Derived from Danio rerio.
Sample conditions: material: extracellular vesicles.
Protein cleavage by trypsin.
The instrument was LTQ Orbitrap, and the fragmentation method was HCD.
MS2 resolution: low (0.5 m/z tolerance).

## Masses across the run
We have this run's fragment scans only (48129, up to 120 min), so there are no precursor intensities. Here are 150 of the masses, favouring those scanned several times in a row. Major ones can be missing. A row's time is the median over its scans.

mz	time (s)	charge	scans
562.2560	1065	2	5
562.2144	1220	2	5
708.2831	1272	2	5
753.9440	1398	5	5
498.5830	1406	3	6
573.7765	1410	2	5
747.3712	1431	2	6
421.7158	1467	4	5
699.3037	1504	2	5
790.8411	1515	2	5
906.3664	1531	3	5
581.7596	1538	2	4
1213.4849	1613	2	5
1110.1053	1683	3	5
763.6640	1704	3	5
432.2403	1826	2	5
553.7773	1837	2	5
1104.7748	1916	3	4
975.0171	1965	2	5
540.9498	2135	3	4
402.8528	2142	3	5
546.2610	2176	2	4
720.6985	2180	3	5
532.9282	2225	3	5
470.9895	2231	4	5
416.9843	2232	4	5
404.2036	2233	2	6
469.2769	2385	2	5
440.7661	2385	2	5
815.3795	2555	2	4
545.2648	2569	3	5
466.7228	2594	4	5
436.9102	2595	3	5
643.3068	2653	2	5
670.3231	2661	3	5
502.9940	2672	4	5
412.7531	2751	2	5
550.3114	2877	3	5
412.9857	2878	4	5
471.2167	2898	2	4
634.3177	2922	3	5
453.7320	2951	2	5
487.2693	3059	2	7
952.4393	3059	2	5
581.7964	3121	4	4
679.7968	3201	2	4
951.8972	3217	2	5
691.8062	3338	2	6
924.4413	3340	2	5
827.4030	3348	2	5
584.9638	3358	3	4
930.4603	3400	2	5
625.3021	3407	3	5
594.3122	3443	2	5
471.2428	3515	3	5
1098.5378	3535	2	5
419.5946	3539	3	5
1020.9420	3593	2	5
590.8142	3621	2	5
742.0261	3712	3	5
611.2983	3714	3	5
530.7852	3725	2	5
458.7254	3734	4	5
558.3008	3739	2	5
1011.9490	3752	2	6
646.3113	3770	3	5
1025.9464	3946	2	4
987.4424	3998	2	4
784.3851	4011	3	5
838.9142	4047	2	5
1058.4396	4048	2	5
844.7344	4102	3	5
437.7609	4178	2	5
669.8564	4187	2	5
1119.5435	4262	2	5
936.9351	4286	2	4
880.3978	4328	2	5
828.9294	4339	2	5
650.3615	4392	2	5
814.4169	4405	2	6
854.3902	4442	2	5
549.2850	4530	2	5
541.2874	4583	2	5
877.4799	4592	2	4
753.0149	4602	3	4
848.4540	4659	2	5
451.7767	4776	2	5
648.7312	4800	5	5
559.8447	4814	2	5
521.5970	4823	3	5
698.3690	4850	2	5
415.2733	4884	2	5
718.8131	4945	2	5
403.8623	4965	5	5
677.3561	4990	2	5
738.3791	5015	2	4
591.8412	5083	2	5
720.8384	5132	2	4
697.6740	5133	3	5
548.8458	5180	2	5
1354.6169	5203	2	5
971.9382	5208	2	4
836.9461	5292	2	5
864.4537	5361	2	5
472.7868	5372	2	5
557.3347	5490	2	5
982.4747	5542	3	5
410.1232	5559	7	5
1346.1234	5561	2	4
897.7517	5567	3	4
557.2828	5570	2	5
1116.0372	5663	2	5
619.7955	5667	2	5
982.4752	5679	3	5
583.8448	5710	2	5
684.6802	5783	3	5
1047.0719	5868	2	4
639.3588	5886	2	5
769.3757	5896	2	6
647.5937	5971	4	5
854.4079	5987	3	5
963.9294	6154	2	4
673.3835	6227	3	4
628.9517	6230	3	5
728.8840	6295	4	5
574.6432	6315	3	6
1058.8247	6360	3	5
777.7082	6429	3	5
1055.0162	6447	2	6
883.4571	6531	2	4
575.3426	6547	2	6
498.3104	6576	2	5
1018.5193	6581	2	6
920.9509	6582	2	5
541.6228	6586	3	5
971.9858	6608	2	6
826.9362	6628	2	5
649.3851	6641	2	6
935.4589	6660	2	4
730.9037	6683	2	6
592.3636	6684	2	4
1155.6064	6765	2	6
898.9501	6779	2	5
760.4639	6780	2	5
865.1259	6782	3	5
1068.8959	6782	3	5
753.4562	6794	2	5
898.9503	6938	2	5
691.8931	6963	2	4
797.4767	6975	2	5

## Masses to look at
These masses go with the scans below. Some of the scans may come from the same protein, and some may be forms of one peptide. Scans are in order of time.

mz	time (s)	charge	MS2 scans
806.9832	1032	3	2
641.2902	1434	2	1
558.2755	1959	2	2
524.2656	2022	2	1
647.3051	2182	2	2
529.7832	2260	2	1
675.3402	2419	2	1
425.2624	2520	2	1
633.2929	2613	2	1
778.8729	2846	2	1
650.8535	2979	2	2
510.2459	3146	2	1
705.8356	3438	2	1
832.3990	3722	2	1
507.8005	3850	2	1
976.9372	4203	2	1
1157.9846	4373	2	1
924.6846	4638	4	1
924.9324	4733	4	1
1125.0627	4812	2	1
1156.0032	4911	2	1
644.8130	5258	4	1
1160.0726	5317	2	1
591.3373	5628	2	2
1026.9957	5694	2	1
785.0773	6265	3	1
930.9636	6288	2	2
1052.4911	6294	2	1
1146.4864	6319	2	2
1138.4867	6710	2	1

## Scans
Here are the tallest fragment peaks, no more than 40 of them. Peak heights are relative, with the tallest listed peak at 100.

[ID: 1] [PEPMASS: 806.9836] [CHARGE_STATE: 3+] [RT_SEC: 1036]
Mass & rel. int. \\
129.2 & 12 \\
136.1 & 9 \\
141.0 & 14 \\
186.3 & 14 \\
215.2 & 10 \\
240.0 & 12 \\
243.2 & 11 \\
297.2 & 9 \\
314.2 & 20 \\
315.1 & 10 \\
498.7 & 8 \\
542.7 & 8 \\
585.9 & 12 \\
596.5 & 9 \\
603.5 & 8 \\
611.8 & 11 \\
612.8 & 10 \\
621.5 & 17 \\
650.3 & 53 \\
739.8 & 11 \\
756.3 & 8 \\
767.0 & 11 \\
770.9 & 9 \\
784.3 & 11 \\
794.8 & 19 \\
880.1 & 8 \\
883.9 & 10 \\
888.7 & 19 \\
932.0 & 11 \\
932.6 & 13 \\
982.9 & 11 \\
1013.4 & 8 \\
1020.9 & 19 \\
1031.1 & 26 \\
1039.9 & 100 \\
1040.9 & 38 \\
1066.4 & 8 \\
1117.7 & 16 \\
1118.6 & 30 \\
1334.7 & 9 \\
Ion assignments:
y1-H2O	129.2
immonium Y	136.1
b3	186.3
a4	215.2
b4	243.2
a5 or b8-H2O^2	314.2
y16^3	621.5
y6	756.3
b20^2	1013.4
y20^2	1117.7
Interpretation: GGAGVDTSC(+57.02)SGHGTYQQDSC(+57.02)SC(+57.02)K (about even)

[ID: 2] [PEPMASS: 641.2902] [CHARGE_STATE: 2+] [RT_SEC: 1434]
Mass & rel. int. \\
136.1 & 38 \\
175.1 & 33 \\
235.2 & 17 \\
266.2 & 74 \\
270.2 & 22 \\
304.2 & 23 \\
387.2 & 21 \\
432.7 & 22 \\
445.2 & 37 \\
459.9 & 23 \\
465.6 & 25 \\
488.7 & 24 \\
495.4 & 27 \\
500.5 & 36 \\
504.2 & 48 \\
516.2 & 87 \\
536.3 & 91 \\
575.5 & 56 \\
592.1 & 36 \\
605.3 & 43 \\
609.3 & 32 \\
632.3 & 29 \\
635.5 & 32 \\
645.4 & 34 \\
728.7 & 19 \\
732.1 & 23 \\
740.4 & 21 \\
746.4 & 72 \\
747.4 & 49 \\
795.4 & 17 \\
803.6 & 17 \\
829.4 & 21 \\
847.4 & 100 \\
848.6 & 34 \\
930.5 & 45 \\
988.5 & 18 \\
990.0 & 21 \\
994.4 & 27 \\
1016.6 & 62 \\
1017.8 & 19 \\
Ion assignments:
y1	175.1
b3-H2O	270.2
y4	445.2
y9-H2O^2	488.7
y5	516.2
b5	536.3
parent-H2O^2	632.3
y6	645.4
y7	746.4
y8-H2O	829.4
y8	847.4
y8 isotope	848.6
y9	994.4
Interpretation: (+42.01)-ASSM(+15.99)TTEANGVR (almost certain)

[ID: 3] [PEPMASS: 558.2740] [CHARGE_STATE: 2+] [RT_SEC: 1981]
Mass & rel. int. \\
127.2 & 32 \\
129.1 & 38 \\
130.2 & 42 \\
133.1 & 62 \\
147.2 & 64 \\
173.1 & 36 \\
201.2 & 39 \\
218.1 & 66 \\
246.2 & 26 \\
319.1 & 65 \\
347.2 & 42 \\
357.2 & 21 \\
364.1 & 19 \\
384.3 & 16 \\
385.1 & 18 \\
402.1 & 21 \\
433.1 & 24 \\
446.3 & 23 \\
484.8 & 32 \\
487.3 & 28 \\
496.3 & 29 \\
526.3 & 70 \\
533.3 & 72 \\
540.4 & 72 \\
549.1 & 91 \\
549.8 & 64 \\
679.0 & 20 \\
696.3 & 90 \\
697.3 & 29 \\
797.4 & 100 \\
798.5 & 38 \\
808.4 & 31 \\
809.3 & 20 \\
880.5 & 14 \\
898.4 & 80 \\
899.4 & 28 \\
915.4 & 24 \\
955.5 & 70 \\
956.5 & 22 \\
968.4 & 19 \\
Ion assignments:
y1-H2O	129.1
a1	133.1
y1	147.2
b2	218.1
y2	246.2
b3	319.1
y3	347.2
b4-H2O	402.1
y4	446.3
y5	533.3
parent-H2O^2	549.1
y6	696.3
y6 isotope	697.3
y7	797.4
y7 isotope	798.5
y8-H2O	880.5
y8	898.4
y8 isotope	899.4
y9	955.5
y9 isotope	956.5
Interpretation: C(+57.02)GTTYSVTVK (almost certain)

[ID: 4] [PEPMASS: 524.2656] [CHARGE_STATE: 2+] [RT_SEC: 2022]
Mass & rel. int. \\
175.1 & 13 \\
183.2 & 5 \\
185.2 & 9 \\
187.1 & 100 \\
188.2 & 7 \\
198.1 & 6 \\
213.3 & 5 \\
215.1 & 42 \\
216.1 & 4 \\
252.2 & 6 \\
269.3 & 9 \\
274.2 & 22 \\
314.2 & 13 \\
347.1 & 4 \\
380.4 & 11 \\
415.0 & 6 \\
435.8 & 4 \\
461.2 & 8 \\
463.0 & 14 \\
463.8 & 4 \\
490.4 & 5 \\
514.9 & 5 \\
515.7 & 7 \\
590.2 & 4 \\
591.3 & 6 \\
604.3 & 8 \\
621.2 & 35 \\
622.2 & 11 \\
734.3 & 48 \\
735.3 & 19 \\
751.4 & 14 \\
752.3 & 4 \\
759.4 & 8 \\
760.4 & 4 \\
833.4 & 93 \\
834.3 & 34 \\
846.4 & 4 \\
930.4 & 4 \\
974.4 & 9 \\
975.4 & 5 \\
Ion assignments:
y1	175.1
a2	187.1
b2-NH3	198.1
b2	215.1
b3	314.2
y3	347.1
y4	461.2
y5-NH3	604.3
y5	621.2
y5 isotope	622.2
y6	734.3
y6 isotope	735.3
y7	833.4
y7 isotope	834.3
Interpretation: TIVIC(+57.02)NGDR (almost certain)

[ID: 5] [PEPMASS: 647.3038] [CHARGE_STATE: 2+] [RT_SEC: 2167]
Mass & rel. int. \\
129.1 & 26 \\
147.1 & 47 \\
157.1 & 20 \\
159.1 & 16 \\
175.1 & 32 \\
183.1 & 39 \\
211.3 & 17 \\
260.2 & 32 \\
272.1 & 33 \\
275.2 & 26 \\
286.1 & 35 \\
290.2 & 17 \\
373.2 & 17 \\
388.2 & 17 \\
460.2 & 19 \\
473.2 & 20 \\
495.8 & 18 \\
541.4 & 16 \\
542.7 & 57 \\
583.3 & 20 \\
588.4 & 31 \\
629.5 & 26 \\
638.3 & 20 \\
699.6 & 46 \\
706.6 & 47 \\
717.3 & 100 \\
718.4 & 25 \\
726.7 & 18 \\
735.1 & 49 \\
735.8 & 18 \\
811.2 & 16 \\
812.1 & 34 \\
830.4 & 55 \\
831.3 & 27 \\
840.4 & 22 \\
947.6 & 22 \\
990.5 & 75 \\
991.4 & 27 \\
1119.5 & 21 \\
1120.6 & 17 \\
Ion assignments:
y1-H2O	129.1
y1 or a2	147.1
b2-H2O	157.1
b2	175.1
y2	260.2
b3-H2O	286.1
y4	460.2
y8^2	495.8
y5	588.4
parent-H2O^2	638.3
y6	717.3
y6 isotope	718.4
y7	830.4
y7 isotope	831.3
y8	990.5
y8 isotope	991.4
y9	1119.5
y9 isotope	1120.6
Interpretation: SSEC(+57.02)IEQAELK (almost certain)

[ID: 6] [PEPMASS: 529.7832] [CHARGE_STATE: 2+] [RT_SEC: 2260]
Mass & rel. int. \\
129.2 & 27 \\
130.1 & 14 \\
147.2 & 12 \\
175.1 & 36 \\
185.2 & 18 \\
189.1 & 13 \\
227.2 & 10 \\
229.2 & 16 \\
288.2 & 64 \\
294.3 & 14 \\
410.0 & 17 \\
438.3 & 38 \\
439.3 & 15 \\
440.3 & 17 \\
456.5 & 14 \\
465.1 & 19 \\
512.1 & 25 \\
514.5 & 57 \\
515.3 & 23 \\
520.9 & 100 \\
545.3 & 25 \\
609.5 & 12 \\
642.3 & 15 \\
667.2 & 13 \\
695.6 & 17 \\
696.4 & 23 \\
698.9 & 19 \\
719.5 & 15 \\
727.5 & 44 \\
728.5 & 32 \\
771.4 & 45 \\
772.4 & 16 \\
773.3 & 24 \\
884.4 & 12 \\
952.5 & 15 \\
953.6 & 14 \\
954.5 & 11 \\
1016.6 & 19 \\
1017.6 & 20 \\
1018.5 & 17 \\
Ion assignments:
y1	175.1
y2	288.2
parent-H2O^2	520.9
y4	545.3
b5	642.3
b6	771.4
b6 isotope	772.4
y6	773.3
b7	884.4
Interpretation: (+42.01)-SRLDQELR (less likely)

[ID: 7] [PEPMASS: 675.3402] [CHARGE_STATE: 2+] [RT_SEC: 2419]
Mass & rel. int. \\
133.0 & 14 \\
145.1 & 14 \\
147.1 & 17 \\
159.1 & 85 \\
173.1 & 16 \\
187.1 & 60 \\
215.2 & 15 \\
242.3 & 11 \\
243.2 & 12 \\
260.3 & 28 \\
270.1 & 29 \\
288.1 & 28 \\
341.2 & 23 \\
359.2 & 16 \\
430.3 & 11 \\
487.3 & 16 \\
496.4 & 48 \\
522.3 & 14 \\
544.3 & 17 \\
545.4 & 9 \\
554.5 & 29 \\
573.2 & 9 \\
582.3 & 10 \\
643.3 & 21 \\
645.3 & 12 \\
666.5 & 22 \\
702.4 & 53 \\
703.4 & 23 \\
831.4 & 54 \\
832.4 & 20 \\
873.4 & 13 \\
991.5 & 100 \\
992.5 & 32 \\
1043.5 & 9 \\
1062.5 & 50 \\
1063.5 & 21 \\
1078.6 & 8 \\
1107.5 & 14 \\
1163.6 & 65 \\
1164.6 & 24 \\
Ion assignments:
y1	147.1
a2	159.1
b2	187.1
y2-H2O	242.3
y2-NH3	243.2
y2	260.3
b3-H2O	270.1
b3	288.1
b4-H2O	341.2
b4 or y3	359.2
y4	430.3
y9-H2O^2	487.3
y9^2	496.4
y5	544.3
y11^2	582.3
y6	645.3
parent-H2O^2	666.5
y7	702.4
y7 isotope	703.4
y8	831.4
y8 isotope	832.4
y9	991.5
y9 isotope	992.5
y10	1062.5
y10 isotope	1063.5
y11	1163.6
y11 isotope	1164.6
Interpretation: SVTAC(+57.02)EGTNAVLK (almost certain)

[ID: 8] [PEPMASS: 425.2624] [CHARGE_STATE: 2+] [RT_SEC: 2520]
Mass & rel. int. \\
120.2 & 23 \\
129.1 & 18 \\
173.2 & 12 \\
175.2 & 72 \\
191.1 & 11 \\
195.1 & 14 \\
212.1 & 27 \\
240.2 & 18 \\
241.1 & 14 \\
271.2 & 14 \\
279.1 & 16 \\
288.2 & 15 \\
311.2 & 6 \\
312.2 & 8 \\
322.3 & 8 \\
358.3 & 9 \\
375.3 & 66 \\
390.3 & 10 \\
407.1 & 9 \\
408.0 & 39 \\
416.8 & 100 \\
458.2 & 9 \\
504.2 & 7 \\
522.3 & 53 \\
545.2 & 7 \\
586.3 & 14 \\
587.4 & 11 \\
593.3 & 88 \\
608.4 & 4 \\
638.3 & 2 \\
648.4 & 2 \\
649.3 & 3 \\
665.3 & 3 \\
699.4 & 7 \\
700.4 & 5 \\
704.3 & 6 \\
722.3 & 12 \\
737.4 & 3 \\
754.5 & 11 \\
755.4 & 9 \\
Ion assignments: none made
Interpretation: none found

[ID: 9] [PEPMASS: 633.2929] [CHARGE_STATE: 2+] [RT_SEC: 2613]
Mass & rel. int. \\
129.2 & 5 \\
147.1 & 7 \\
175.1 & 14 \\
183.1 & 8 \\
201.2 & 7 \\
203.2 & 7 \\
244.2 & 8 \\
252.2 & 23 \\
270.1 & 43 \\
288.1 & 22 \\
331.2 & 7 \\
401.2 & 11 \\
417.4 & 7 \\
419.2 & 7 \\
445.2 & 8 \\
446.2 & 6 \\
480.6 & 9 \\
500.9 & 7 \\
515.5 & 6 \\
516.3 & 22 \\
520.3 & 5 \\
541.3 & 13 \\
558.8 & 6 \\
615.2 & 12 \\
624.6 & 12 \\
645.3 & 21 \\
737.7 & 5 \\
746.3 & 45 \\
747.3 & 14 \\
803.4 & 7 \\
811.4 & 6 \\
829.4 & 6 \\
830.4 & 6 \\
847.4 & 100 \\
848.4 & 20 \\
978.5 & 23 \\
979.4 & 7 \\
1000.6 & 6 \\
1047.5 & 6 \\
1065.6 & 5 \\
Against scan 2, the neutral mass is about 15.99 Da lighter. The peaks in common include that scan's y1, y4, y5, y6, y7 and y8. Moved by the same mass: that scan's b5 to 520.3, y9 to 978.5.
Ion assignments:
y1	175.1
b2-H2O	183.1
b2	201.2
b3-H2O	270.1
b3	288.1
y3	331.2
b4-H2O	401.2
b4	419.2
y4	445.2
y9-H2O^2	480.6
y5	516.3
b5	520.3
parent-H2O^2	624.6
y6	645.3
y7	746.3
y7 isotope	747.3
b8-H2O	803.4
y8-H2O	829.4
y8	847.4
y8 isotope	848.4
y9	978.5
y9 isotope	979.4
y10-H2O	1047.5
y10	1065.6
Interpretation: (+42.01)-ASSMTTEANGVR (almost certain)

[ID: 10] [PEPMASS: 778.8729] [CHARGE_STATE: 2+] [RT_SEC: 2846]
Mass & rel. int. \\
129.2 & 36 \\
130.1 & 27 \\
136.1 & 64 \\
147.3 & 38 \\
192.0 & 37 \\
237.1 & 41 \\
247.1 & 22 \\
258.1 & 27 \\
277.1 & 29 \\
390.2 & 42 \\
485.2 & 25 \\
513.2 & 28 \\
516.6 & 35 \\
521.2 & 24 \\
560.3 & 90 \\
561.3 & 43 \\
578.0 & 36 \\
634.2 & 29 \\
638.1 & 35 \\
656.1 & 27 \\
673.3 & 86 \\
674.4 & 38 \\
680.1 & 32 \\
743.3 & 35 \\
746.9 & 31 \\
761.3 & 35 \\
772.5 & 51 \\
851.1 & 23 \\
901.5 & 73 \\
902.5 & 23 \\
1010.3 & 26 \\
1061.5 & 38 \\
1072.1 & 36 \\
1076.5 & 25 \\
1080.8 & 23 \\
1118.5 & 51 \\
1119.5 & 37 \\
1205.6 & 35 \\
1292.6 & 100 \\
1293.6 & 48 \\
Ion assignments:
a2	237.1
b2-H2O	247.1
y2-H2O	258.1
y3	390.2
y5	560.3
y5 isotope	561.3
b6	656.1
y6	673.3
y6 isotope	674.4
y7	772.5
y8	901.5
y8 isotope	902.5
y9	1061.5
y10	1118.5
y10 isotope	1119.5
y11	1205.6
y12	1292.6
y12 isotope	1293.6
Interpretation: YTSSGC(+57.02)EVIAVNTR (almost certain)

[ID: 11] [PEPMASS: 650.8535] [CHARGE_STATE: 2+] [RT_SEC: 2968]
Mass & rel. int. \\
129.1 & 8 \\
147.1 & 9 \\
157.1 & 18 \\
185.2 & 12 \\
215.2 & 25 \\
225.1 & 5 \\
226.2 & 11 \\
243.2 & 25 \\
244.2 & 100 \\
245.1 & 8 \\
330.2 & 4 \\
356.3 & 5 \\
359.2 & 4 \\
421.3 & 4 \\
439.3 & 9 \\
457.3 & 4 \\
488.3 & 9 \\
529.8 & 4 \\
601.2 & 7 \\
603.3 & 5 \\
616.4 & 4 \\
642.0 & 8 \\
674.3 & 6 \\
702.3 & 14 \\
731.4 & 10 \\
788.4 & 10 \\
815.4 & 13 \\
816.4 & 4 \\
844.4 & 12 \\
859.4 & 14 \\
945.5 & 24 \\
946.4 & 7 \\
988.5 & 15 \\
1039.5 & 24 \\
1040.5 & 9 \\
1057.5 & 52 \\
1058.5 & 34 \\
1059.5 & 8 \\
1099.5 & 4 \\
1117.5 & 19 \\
Ion assignments:
y1-H2O	129.1
y1	147.1
a2	215.2
b2-H2O	225.1
y2-H2O	226.2
b2	243.2
y2	244.2
b3	356.3
y3	359.2
b4-H2O	439.3
b4	457.3
y9^2	529.8
y5	616.4
parent-H2O^2	642.0
y6	731.4
y7	844.4
y8	945.5
y8 isotope	946.4
b9-H2O	1039.5
b9	1057.5
Interpretation: ELLTLDEKDPK (almost certain)

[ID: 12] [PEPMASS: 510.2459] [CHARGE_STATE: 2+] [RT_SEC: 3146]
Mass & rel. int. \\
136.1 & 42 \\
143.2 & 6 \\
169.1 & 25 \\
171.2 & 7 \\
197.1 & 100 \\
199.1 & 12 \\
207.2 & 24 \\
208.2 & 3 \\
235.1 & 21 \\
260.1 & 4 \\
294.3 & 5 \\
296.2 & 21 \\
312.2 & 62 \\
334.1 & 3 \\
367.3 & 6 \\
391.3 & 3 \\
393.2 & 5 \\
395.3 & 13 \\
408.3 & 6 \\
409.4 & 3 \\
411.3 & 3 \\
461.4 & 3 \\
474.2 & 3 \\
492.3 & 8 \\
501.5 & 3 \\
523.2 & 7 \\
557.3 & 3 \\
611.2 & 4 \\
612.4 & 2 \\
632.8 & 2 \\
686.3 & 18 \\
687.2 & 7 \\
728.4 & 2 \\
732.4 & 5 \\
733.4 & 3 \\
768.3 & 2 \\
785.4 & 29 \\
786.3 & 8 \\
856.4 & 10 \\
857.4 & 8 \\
Ion assignments:
a2	207.2
b2	235.1
y2	294.3
b3	334.1
y6^2	393.2
y3	408.3
y4	523.2
y5	686.3
y5 isotope	687.2
y6-NH3	768.3
y6	785.4
y6 isotope	786.3
y7	856.4
Interpretation: YAVYDNFK (almost certain)

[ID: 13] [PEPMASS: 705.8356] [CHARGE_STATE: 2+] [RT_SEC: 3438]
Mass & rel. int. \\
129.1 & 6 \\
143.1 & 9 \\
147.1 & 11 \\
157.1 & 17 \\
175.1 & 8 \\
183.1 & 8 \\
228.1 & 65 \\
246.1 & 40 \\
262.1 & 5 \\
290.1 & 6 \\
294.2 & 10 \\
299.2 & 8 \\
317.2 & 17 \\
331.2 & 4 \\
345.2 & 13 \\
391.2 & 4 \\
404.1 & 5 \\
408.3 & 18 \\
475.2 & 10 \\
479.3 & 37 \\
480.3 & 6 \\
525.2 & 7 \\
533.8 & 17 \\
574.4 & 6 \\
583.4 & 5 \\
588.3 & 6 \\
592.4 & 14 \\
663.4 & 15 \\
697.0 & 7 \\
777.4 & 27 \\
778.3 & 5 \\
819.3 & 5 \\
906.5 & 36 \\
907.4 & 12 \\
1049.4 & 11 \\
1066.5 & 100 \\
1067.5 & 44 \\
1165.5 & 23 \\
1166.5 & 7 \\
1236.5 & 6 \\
Ion assignments:
y1-H2O	129.1
y1 or a2	147.1
b2-H2O	157.1
b2	175.1
b3-H2O	228.1
b3	246.1
y2	294.2
a4	317.2
b4	345.2
y3-NH3	391.2
y3	408.3
y4	479.3
y4 isotope	480.3
y9^2	533.8
y10^2	583.4
y5	592.4
y6	663.4
parent-H2O^2	697.0
y7	777.4
y7 isotope	778.3
b8	819.3
y8	906.5
y8 isotope	907.4
y9-NH3	1049.4
y9	1066.5
y9 isotope	1067.5
y10	1165.5
y10 isotope	1166.5
Interpretation: SSAVC(+57.02)ENAIANFK (almost certain)

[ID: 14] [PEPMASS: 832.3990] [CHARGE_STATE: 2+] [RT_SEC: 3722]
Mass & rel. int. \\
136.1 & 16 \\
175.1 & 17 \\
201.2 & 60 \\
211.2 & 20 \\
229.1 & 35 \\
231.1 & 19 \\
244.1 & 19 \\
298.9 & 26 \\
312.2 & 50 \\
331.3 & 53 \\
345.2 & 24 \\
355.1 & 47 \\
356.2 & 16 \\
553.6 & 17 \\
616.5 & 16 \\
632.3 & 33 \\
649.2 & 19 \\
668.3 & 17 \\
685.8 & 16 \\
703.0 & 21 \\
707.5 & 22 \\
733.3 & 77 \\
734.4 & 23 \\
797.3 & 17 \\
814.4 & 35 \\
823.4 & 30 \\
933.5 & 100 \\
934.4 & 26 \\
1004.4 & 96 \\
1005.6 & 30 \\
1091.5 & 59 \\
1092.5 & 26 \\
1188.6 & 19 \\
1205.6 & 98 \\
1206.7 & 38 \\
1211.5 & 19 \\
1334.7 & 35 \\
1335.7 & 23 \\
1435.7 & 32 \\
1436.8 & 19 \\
Ion assignments:
y1	175.1
a2	201.2
b2-H2O	211.2
b2	229.1
b3-H2O	312.2
y3	331.3
y5	632.3
y6	733.3
y6 isotope	734.4
b8-H2O	814.4
parent-H2O^2	823.4
y8	933.5
y8 isotope	934.4
y9	1004.4
y9 isotope	1005.6
y10	1091.5
y10 isotope	1092.5
y11-NH3	1188.6
y11	1205.6
y11 isotope	1206.7
y12	1334.7
y12 isotope	1335.7
y13	1435.7
y13 isotope	1436.8
Interpretation: EVTENSATVTWDGVR (almost certain)

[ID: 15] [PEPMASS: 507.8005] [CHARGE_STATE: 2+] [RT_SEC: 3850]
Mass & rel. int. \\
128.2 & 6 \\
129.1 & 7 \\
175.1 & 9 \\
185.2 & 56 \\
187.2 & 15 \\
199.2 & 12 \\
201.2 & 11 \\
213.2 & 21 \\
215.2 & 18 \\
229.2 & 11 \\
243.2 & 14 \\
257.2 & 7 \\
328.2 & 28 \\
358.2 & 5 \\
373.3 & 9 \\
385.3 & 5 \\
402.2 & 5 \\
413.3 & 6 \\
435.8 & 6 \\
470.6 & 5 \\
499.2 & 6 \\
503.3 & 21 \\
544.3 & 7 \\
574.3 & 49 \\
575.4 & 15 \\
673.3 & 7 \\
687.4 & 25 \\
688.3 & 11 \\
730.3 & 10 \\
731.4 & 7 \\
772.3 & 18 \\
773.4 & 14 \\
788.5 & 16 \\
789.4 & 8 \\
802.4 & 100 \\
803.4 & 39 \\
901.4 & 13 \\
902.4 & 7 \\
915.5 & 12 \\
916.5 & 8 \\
Ion assignments:
y1	175.1
a2	185.2
b2	213.2
y4-H2O^2	243.2
b3	328.2
y3-NH3	385.3
y3	402.2
a4	413.3
y4	503.3
y5	574.3
y5 isotope	575.4
y6	687.4
y6 isotope	688.3
y7	802.4
y7 isotope	803.4
y8	915.5
y8 isotope	916.5
Interpretation: VLDIATINR (almost certain)

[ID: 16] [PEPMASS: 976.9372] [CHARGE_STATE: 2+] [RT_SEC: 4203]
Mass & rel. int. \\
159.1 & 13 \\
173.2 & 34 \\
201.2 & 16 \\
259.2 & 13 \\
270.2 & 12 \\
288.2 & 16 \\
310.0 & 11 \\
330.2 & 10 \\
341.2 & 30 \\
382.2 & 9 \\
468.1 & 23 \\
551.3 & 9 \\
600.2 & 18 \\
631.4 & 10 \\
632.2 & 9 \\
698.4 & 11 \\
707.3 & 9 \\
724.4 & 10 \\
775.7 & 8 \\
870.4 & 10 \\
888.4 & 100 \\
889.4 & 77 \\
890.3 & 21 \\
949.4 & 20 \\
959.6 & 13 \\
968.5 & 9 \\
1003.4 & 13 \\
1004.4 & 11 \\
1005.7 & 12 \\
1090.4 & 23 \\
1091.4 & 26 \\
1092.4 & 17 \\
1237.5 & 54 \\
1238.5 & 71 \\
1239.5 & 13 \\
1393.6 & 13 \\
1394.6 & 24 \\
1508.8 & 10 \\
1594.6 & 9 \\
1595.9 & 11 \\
Ion assignments:
a2	173.2
b2	201.2
b3-H2O	270.2
b3	288.2
b4-H2O	341.2
y4	468.1
b7-NH3	600.2
y5	631.4
b8-H2O	698.4
y7-H2O	870.4
y7	888.4
y8	1003.4
y9	1090.4
y10	1237.5
y12	1393.6
y14	1594.6
Interpretation: SISASNGVFSDPC(+57.02)YGTYK (almost certain)

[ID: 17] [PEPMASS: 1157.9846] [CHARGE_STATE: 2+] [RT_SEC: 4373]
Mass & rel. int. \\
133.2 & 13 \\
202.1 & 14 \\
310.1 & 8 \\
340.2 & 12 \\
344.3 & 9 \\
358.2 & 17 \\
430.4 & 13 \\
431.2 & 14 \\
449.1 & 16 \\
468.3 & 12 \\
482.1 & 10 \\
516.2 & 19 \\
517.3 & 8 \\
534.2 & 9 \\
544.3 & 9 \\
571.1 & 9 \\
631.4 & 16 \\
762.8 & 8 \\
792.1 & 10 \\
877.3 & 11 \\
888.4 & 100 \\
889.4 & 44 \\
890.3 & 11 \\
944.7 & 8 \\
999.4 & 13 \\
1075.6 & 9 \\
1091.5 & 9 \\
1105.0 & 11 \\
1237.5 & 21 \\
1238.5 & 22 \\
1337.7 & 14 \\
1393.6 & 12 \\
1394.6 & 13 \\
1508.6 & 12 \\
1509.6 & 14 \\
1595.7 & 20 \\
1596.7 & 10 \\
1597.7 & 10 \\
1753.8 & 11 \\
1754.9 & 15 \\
Ion assignments:
b2	202.1
y2	310.1
b4-H2O	431.2
b4	449.1
y4	468.3
a5	534.2
b5-H2O	544.3
y5	631.4
y16^2	877.3
y7	888.4
y7 isotope	889.4
y10	1237.5
y12	1393.6
y12 isotope	1394.6
y13	1508.6
y14	1595.7
y14 isotope	1596.7
y16	1753.8
Interpretation: NSC(+57.02)SISASN(+0.98)GVFSDPC(+57.02)YGTYK (less likely)

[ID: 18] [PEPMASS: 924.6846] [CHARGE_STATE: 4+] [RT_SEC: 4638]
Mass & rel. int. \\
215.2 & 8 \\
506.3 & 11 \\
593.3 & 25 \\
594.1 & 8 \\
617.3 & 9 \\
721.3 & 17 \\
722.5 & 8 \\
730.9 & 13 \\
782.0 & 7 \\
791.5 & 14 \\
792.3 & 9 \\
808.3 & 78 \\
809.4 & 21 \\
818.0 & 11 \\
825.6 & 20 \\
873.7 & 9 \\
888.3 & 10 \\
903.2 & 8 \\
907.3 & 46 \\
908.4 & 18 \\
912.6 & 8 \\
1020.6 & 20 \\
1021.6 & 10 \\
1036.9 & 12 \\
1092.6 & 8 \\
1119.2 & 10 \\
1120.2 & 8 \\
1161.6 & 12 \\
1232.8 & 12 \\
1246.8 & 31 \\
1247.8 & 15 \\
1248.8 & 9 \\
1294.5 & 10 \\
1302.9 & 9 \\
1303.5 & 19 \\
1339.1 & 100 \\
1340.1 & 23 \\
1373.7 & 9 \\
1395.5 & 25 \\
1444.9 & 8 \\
Ion assignments:
b2	215.2
y4	506.3
y5	593.3
y5 isotope	594.1
b11^2	617.3
y6	721.3
y6 isotope	722.5
y7	808.3
y7 isotope	809.4
y8	907.3
y8 isotope	908.4
y9	1020.6
y9 isotope	1021.6
y19^2	1036.9
b19^2	1119.2
b22^2	1246.8
b23^2	1303.5
b24^2	1339.1
b25^2	1395.5
b26^2	1444.9
Interpretation: ITC(+57.02)SAGRPFNEVQYTNC(+57.02)HTPSALAIVSQSC(+57.02)NGR (highly likely)

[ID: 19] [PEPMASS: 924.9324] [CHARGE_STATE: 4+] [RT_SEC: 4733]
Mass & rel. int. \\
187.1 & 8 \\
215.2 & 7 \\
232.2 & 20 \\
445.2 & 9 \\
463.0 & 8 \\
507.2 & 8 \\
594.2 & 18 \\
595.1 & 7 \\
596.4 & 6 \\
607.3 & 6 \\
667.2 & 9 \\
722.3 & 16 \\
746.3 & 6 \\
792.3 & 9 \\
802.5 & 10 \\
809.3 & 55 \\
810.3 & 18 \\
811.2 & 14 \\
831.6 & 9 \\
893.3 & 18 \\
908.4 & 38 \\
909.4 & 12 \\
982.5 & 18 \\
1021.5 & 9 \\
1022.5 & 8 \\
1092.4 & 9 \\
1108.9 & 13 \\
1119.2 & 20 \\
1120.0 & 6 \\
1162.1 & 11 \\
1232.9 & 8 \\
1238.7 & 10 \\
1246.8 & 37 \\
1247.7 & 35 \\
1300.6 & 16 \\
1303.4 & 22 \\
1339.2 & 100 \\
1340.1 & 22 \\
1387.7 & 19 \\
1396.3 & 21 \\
Ion assignments:
a2	187.1
y2	232.2
y4	507.2
y5	594.2
y5 isotope	595.1
y6	722.3
b7	746.3
y7-NH3	792.3
y7	809.3
y7 isotope	810.3
b22^3	831.6
y8	908.4
y8 isotope	909.4
y9	1021.5
y9 isotope	1022.5
y10	1092.4
y20^2 or b19^2	1119.2
y22^2	1232.9
b22^2	1246.8
b23^2	1303.4
Interpretation: ITC(+57.02)SAGRPFNEVQYTNC(+57.02)HTPSALAIVSQSC(+57.02)N(+0.98)GR (highly likely)

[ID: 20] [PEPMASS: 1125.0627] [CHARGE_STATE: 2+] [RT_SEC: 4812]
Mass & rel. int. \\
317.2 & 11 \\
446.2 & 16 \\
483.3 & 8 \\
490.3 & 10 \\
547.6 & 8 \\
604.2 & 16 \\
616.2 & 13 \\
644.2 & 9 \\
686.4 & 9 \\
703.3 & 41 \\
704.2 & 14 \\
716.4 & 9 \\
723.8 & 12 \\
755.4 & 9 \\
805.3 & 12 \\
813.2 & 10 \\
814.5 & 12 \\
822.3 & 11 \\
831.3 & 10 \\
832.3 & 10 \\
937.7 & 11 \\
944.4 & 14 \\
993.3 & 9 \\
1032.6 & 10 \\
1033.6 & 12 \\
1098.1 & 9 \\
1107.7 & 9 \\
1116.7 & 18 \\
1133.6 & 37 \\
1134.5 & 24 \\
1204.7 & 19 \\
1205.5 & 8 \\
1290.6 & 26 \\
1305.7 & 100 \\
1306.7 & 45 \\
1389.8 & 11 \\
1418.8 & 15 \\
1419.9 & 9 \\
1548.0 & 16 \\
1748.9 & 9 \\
Ion assignments:
y3	317.2
y4	446.2
b5-H2O	483.3
y7-NH3 or b7-NH3	686.4
b7	703.3
b7 isotope	704.2
b8-H2O	813.2
b8	831.3
b9	944.4
y10	1032.6
y11	1133.6
y11 isotope	1134.5
y12	1204.7
y12 isotope	1205.5
a13	1290.6
y13	1305.7
y13 isotope	1306.7
y14	1418.8
y14 isotope	1419.9
y17	1748.9
Interpretation: GINSESDQITATTEVSGIEGIK (highly likely)

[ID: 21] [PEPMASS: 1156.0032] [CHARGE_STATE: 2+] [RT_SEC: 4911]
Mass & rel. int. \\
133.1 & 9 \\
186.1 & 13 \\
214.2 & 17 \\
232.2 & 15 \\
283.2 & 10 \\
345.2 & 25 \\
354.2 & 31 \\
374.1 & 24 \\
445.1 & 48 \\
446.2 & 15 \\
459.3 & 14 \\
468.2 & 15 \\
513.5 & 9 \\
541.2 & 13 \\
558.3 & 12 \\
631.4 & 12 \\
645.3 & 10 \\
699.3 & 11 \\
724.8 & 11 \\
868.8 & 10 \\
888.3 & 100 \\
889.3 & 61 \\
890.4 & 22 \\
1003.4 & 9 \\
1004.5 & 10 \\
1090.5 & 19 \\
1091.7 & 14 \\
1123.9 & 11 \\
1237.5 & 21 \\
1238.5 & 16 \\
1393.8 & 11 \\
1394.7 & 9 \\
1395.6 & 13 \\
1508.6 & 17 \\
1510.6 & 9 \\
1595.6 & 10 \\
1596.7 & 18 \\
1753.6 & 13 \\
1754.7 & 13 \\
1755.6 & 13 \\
Ion assignments:
a2	186.1
b2	214.2
b3	374.1
b4	445.1
b4 isotope	446.2
y4	468.2
b5-NH3	541.2
b5	558.3
y5	631.4
b6	645.3
b7-NH3	699.3
y7	888.3
y7 isotope	889.3
y8	1003.4
y9	1090.5
y10	1237.5
y10 isotope	1238.5
a14	1395.6
y13	1508.6
y14	1595.6
y16	1753.6
y16 isotope	1754.7
Interpretation: NVC(+57.02)AISASN(+0.98)GVFSDPC(+57.02)YGTYK (highly likely)

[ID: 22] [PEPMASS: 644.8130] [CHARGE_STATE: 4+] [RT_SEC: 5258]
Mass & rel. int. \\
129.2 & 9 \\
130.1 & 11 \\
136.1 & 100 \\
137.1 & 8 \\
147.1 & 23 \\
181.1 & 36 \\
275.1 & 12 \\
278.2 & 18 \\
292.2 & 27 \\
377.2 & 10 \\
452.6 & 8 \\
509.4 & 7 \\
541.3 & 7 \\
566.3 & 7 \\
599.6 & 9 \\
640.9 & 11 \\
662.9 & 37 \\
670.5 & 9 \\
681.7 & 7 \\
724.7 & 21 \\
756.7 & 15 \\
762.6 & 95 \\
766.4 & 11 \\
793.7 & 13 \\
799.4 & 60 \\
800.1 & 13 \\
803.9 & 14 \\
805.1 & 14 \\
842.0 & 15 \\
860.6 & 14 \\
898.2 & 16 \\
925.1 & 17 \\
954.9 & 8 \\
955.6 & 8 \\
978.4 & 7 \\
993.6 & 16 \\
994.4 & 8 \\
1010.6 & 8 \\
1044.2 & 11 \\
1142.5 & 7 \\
Ion assignments:
y1-NH3	130.1
immonium Y	136.1
y1	147.1
b2-NH3	275.1
y2	278.2
b2	292.2
y3	377.2
y8^2	509.4
y16^3	662.9
y11^2	681.7
y18^3	724.7
y19^3	762.6
y6	766.4
y13^2	803.9
y14^2	860.6
y15^2	925.1
b16-H2O^2	978.4
y16^2	993.6
b17^2	1044.2
Interpretation: YQLSVHELDESEENHYLLVMK (almost certain)

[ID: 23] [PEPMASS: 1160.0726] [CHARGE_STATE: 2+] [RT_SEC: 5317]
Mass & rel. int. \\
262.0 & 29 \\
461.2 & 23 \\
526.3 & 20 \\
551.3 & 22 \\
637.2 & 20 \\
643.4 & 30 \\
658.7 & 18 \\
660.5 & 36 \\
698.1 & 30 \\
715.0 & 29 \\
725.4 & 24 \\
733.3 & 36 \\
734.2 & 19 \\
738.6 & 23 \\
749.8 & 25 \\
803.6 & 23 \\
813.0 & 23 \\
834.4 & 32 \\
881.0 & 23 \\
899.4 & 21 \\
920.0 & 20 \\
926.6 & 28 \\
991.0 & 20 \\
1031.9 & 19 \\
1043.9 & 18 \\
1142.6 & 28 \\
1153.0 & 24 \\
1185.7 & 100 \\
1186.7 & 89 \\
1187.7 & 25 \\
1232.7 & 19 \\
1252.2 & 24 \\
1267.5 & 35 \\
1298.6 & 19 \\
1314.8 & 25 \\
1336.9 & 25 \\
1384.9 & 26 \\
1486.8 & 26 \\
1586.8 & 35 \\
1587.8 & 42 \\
Ion assignments:
y6-NH3	643.4
y6	660.5
b7	733.3
b7 isotope	734.2
b8	834.4
y11	1185.7
y11 isotope	1186.7
y13	1384.9
y15	1586.8
y15 isotope	1587.8
Interpretation: GEVTC(+57.02)SVTTAQPLDEASLAELK (about even)

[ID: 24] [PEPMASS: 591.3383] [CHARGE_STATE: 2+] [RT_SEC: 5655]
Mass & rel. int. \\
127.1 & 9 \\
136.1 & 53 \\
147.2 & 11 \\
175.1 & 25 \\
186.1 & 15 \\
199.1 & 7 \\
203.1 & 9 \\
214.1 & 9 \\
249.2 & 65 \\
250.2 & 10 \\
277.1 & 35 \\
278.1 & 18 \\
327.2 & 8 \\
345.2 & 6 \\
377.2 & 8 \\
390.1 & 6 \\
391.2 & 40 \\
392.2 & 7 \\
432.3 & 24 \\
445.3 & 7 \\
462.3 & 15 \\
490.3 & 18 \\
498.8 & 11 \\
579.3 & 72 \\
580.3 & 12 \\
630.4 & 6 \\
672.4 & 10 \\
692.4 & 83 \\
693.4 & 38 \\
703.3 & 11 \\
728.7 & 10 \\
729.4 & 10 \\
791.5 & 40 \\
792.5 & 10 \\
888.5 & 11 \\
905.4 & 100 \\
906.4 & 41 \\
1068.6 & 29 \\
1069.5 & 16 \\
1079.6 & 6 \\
Ion assignments:
immonium Y	136.1
y1	175.1
a2	249.2
b2	277.1
y3-H2O	327.2
y3	345.2
b3	391.2
b3 isotope	392.2
y4	432.3
a4	462.3
b4	490.3
y5	579.3
y5 isotope	580.3
y6	692.4
y6 isotope	693.4
y7	791.5
y7 isotope	792.5
y8-NH3	888.5
y8	905.4
y8 isotope	906.4
y9	1068.6
y9 isotope	1069.5
Interpretation: IYNVLFSAVR (almost certain)

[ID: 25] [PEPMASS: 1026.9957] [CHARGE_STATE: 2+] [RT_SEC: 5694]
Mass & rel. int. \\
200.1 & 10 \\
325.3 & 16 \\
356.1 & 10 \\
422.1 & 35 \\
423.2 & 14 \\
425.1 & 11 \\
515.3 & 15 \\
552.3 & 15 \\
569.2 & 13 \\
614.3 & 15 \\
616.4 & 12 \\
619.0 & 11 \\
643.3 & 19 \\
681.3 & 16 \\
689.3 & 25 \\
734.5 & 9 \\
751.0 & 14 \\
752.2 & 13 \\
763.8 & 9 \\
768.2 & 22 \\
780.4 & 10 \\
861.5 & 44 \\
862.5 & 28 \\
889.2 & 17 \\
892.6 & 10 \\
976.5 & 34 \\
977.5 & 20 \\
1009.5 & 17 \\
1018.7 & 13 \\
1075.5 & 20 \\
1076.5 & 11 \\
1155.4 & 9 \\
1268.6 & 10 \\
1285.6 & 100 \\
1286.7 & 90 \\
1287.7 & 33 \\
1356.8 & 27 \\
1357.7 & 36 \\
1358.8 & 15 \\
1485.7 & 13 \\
Ion assignments:
b3	422.1
b4-NH3	552.3
b4	569.2
y12^2	643.3
y6	689.3
b6	768.2
y8	861.5
y8 isotope	862.5
y9	976.5
y9 isotope	977.5
y10	1075.5
y10 isotope	1076.5
y12-NH3	1268.6
y12	1285.6
y12 isotope	1286.7
y13	1356.8
Interpretation: C(+57.02)FNFQAPLVN(+0.98)GDSVQTVR (highly likely)

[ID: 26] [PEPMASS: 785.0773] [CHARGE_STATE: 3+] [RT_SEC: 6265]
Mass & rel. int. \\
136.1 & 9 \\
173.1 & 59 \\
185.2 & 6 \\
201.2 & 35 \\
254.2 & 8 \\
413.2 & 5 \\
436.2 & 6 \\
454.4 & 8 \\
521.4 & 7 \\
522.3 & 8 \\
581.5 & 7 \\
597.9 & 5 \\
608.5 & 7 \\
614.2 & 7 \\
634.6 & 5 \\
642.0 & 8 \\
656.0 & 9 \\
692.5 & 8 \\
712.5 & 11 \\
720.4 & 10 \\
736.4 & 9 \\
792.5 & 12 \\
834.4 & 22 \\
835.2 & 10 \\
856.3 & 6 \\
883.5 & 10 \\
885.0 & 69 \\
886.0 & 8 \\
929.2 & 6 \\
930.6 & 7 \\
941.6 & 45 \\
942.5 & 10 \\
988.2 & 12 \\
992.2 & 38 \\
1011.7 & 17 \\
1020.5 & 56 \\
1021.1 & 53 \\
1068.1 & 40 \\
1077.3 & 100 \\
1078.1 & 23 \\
Ion assignments:
immonium Y	136.1
a2	173.1
b2	201.2
y4	521.4
y11^2	720.4
y6	792.5
y13^2	834.4
y14^2	885.0
y15^2	941.6
y16^2	992.2
y17-H2O^2	1011.7
y17^2	1020.5
y18-H2O^2	1068.1
y18^2	1077.3
Interpretation: SILGTLTVEQIYQDRDQFAR (almost certain)

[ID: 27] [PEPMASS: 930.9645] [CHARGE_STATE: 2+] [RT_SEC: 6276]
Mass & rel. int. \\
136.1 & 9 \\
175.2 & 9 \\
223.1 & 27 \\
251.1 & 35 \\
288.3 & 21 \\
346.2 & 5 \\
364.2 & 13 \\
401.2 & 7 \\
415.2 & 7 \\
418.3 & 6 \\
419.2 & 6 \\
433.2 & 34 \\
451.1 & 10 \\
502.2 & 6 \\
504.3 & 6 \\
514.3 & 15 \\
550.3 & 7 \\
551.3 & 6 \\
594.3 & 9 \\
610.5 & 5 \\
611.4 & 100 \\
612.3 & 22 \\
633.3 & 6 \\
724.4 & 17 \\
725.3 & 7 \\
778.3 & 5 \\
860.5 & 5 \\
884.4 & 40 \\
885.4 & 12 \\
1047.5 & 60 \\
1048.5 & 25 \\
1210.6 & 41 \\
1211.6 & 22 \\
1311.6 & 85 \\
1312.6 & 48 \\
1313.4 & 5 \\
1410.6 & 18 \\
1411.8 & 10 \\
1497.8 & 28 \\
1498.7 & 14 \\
Ion assignments:
immonium Y	136.1
y1	175.2
a2	223.1
b2	251.1
y2	288.3
b3-H2O	346.2
b3	364.2
b4-H2O	433.2
b4	451.1
y4	514.3
b5	550.3
y5-NH3	594.3
y5	611.4
y5 isotope	612.3
b6-H2O	633.3
y6	724.4
y6 isotope	725.3
y7	884.4
y7 isotope	885.4
y8	1047.5
y8 isotope	1048.5
y9	1210.6
y9 isotope	1211.6
y10	1311.6
y10 isotope	1312.6
y11	1410.6
y11 isotope	1411.8
y12	1497.8
y12 isotope	1498.7
Interpretation: SYLSVTYYC(+57.02)LPPEIR (almost certain)

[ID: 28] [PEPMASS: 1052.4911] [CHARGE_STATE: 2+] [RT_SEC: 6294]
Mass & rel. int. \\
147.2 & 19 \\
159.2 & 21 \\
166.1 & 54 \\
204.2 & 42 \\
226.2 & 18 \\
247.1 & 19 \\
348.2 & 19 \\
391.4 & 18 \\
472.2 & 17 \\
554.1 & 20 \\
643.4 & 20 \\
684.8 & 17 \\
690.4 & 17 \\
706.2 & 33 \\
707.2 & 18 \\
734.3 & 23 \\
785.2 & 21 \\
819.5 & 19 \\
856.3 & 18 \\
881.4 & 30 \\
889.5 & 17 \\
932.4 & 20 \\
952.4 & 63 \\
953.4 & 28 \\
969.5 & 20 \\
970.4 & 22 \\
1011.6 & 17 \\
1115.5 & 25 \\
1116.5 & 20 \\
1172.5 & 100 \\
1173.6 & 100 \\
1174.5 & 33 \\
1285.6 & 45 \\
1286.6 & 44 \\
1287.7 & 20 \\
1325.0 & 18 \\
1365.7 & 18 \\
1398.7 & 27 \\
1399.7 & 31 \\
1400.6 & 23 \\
Ion assignments:
y1	147.2
y2	204.2
b2	247.1
b3	348.2
y11^2	643.4
b6	706.2
b6 isotope	707.2
b7	819.5
y7	881.4
b8	932.4
y8	952.4
y8 isotope	953.4
y9	1115.5
y9 isotope	1116.5
y10	1172.5
y11	1285.6
y11 isotope	1286.6
y12	1398.7
Interpretation: VM(+15.99)TDNELLGYAC(+57.02)EQFLGK (almost certain)

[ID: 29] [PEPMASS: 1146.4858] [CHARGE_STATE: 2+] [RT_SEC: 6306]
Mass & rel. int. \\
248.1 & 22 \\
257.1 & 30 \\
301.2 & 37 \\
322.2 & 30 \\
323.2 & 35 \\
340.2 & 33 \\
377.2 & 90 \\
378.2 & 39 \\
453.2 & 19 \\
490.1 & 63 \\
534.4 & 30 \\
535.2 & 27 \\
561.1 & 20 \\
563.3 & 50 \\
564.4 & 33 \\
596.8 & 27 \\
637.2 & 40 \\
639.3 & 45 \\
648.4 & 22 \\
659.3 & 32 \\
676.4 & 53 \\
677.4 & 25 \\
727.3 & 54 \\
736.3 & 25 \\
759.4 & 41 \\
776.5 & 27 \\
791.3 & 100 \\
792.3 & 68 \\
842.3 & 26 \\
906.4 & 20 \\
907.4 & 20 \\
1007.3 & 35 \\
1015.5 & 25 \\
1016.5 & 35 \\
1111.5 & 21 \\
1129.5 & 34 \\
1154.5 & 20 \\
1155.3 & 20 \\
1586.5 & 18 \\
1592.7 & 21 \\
Ion assignments:
b2	248.1
y2	322.2
b3	377.2
b4	490.1
y4	534.4
b5	637.2
y6	791.3
y7	906.4
y8	1007.3
y9	1154.5
Interpretation: SC(+57.02)ELFATTDIFTDPC(+57.02)PDM(+15.99)R (almost certain)

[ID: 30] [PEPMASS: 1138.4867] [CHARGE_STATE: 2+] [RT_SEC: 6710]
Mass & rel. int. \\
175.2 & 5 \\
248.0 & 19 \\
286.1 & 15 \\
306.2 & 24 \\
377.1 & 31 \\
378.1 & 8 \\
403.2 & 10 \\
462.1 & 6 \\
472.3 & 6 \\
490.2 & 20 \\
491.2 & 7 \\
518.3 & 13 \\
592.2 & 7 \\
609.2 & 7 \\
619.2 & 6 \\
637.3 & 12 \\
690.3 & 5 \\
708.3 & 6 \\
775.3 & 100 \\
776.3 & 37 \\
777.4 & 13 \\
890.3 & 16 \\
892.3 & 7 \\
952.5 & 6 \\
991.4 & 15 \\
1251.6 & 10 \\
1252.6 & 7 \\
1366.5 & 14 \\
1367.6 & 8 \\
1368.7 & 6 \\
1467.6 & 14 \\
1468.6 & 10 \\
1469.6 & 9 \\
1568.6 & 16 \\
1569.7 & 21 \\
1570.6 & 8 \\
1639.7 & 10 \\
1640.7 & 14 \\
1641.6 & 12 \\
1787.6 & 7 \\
Against scan 29, this peptide measures about 16.00 Da lighter. Shared peaks include that scan's b2, b3, b4 and b5. Shifted by that mass: that scan's y2 to 306.2, y4 to 518.3, y6 to 775.3, y7 to 890.3, y8 to 991.4.
Ion assignments:
y1	175.2
b2	248.0
y2	306.2
b3	377.1
b3 isotope	378.1
y3-H2O	403.2
a4	462.1
b4-H2O	472.3
b4	490.2
b4 isotope	491.2
y4	518.3
a5	609.2
b5-H2O	619.2
b5	637.3
b6-H2O	690.3
b6	708.3
y6	775.3
y6 isotope	776.3
y7	890.3
b8-H2O	892.3
y8	991.4
y10	1251.6
y10 isotope	1252.6
y11	1366.5
y11 isotope	1367.6
y12	1467.6
y12 isotope	1468.6
y13	1568.6
y14	1639.7
Interpretation: SC(+57.02)ELFATTDIFTDPC(+57.02)PDMR (almost certain)

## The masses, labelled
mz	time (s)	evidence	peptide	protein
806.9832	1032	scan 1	GGAGVDTSC(+57.02)SGHGTYQQDSC(+57.02)SC(+57.02)K (uncertain)	tnn, if the peptide is right
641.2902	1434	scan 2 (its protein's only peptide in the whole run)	(+42.01)-ASSM(+15.99)TTEANGVR	si:dkey-7j14.6 (rests on one peptide)
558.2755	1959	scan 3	C(+57.02)GTTYSVTVK	a2m3f
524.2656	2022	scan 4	TIVIC(+57.02)NGDR	a variant or close relative of si:dkeyp-46h3.6
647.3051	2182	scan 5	SSEC(+57.02)IEQAELK	sort1b
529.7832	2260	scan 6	(+42.01)-SRLDQELR (only a guess)	rps9, if the peptide is right
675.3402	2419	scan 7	SVTAC(+57.02)EGTNAVLK	Uncharacterized protein LOC449685 precursor (Q1RM63)
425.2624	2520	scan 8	unassigned	-
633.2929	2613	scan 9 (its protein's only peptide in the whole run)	(+42.01)-ASSMTTEANGVR	si:dkey-7j14.6 (rests on one peptide)
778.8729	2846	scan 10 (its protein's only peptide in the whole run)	YTSSGC(+57.02)EVIAVNTR	kdm1a (rests on one peptide)
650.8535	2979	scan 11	ELLTLDEKDPK	rps9
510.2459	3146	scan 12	YAVYDNFK	tnn
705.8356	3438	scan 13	SSAVC(+57.02)ENAIANFK	si:dkeyp-46h3.6
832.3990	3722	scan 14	EVTENSATVTWDGVR	tnn
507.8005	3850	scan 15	VLDIATINR	ugt5f1
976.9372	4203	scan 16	SISASNGVFSDPC(+57.02)YGTYK	si:dkeyp-46h3.6
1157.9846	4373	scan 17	NSC(+57.02)SISASN(+0.98)GVFSDPC(+57.02)YGTYK (only a guess)	si:dkeyp-46h3.6, if the peptide is right
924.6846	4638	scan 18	ITC(+57.02)SAGRPFNEVQYTNC(+57.02)HTPSALAIVSQSC(+57.02)NGR	Uncharacterized protein LOC449685 precursor (Q1RM63)
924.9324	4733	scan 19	ITC(+57.02)SAGRPFNEVQYTNC(+57.02)HTPSALAIVSQSC(+57.02)N(+0.98)GR	Uncharacterized protein LOC449685 precursor (Q1RM63)
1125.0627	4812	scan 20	GINSESDQITATTEVSGIEGIK	tnn
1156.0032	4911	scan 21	NVC(+57.02)AISASN(+0.98)GVFSDPC(+57.02)YGTYK	a variant or close relative of si:dkeyp-46h3.6
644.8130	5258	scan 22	YQLSVHELDESEENHYLLVMK	atp1a3a
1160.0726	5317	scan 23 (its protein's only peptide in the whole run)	GEVTC(+57.02)SVTTAQPLDEASLAELK (uncertain)	atp5po, if the peptide is right (rests on one peptide)
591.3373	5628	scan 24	IYNVLFSAVR	ugt5f1
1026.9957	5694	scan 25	C(+57.02)FNFQAPLVN(+0.98)GDSVQTVR	a2m3f
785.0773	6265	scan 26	SILGTLTVEQIYQDRDQFAR	a variant or close relative of flot2a
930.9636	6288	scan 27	SYLSVTYYC(+57.02)LPPEIR	si:dkeyp-46h3.6
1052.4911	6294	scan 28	VM(+15.99)TDNELLGYAC(+57.02)EQFLGK	flot2a
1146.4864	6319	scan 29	SC(+57.02)ELFATTDIFTDPC(+57.02)PDM(+15.99)R	si:dkeyp-46h3.6
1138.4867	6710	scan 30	SC(+57.02)ELFATTDIFTDPC(+57.02)PDMR	si:dkeyp-46h3.6

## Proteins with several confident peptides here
- Scans 3 and 25: 2 peptides of Alpha-2-macroglobulin-like protein 1 (a2m3f, A0AB32TGY7). These scans cover residues 104-121 and 490-499 of its 1457 residues.
- Scans 4, 13, 16, 21, 27, 29 and 30: 6 peptides of L-rhamnose-binding lectin CSL3 (si:dkeyp-46h3.6, A3KQ75) or of its close relatives. Scan 17 may belong here too.
- Scans 7, 18 and 19: 2 peptides of Uncharacterized protein LOC449685 precursor (im:6908808, Q1RM63). These scans cover residues 54-86 and 122-134 of its 222 residues.
- Scans 12, 14 and 20: 3 peptides of Tenascin N (tnn, F1QSR3). These scans cover residues 329-350, 444-458 and 898-905 of its 1020 residues. Scan 1 may belong here too.
- Scans 15 and 24: 2 peptides of UDP glucuronosyltransferase 5 family, polypeptide F1 (ugt5f1, F1QKG3). These scans cover residues 238-247 and 441-449 of its 556 residues.
- Scans 26 and 28: 2 peptides of Flotillin-2a (flot2a, Q98TZ8) or of its close relatives.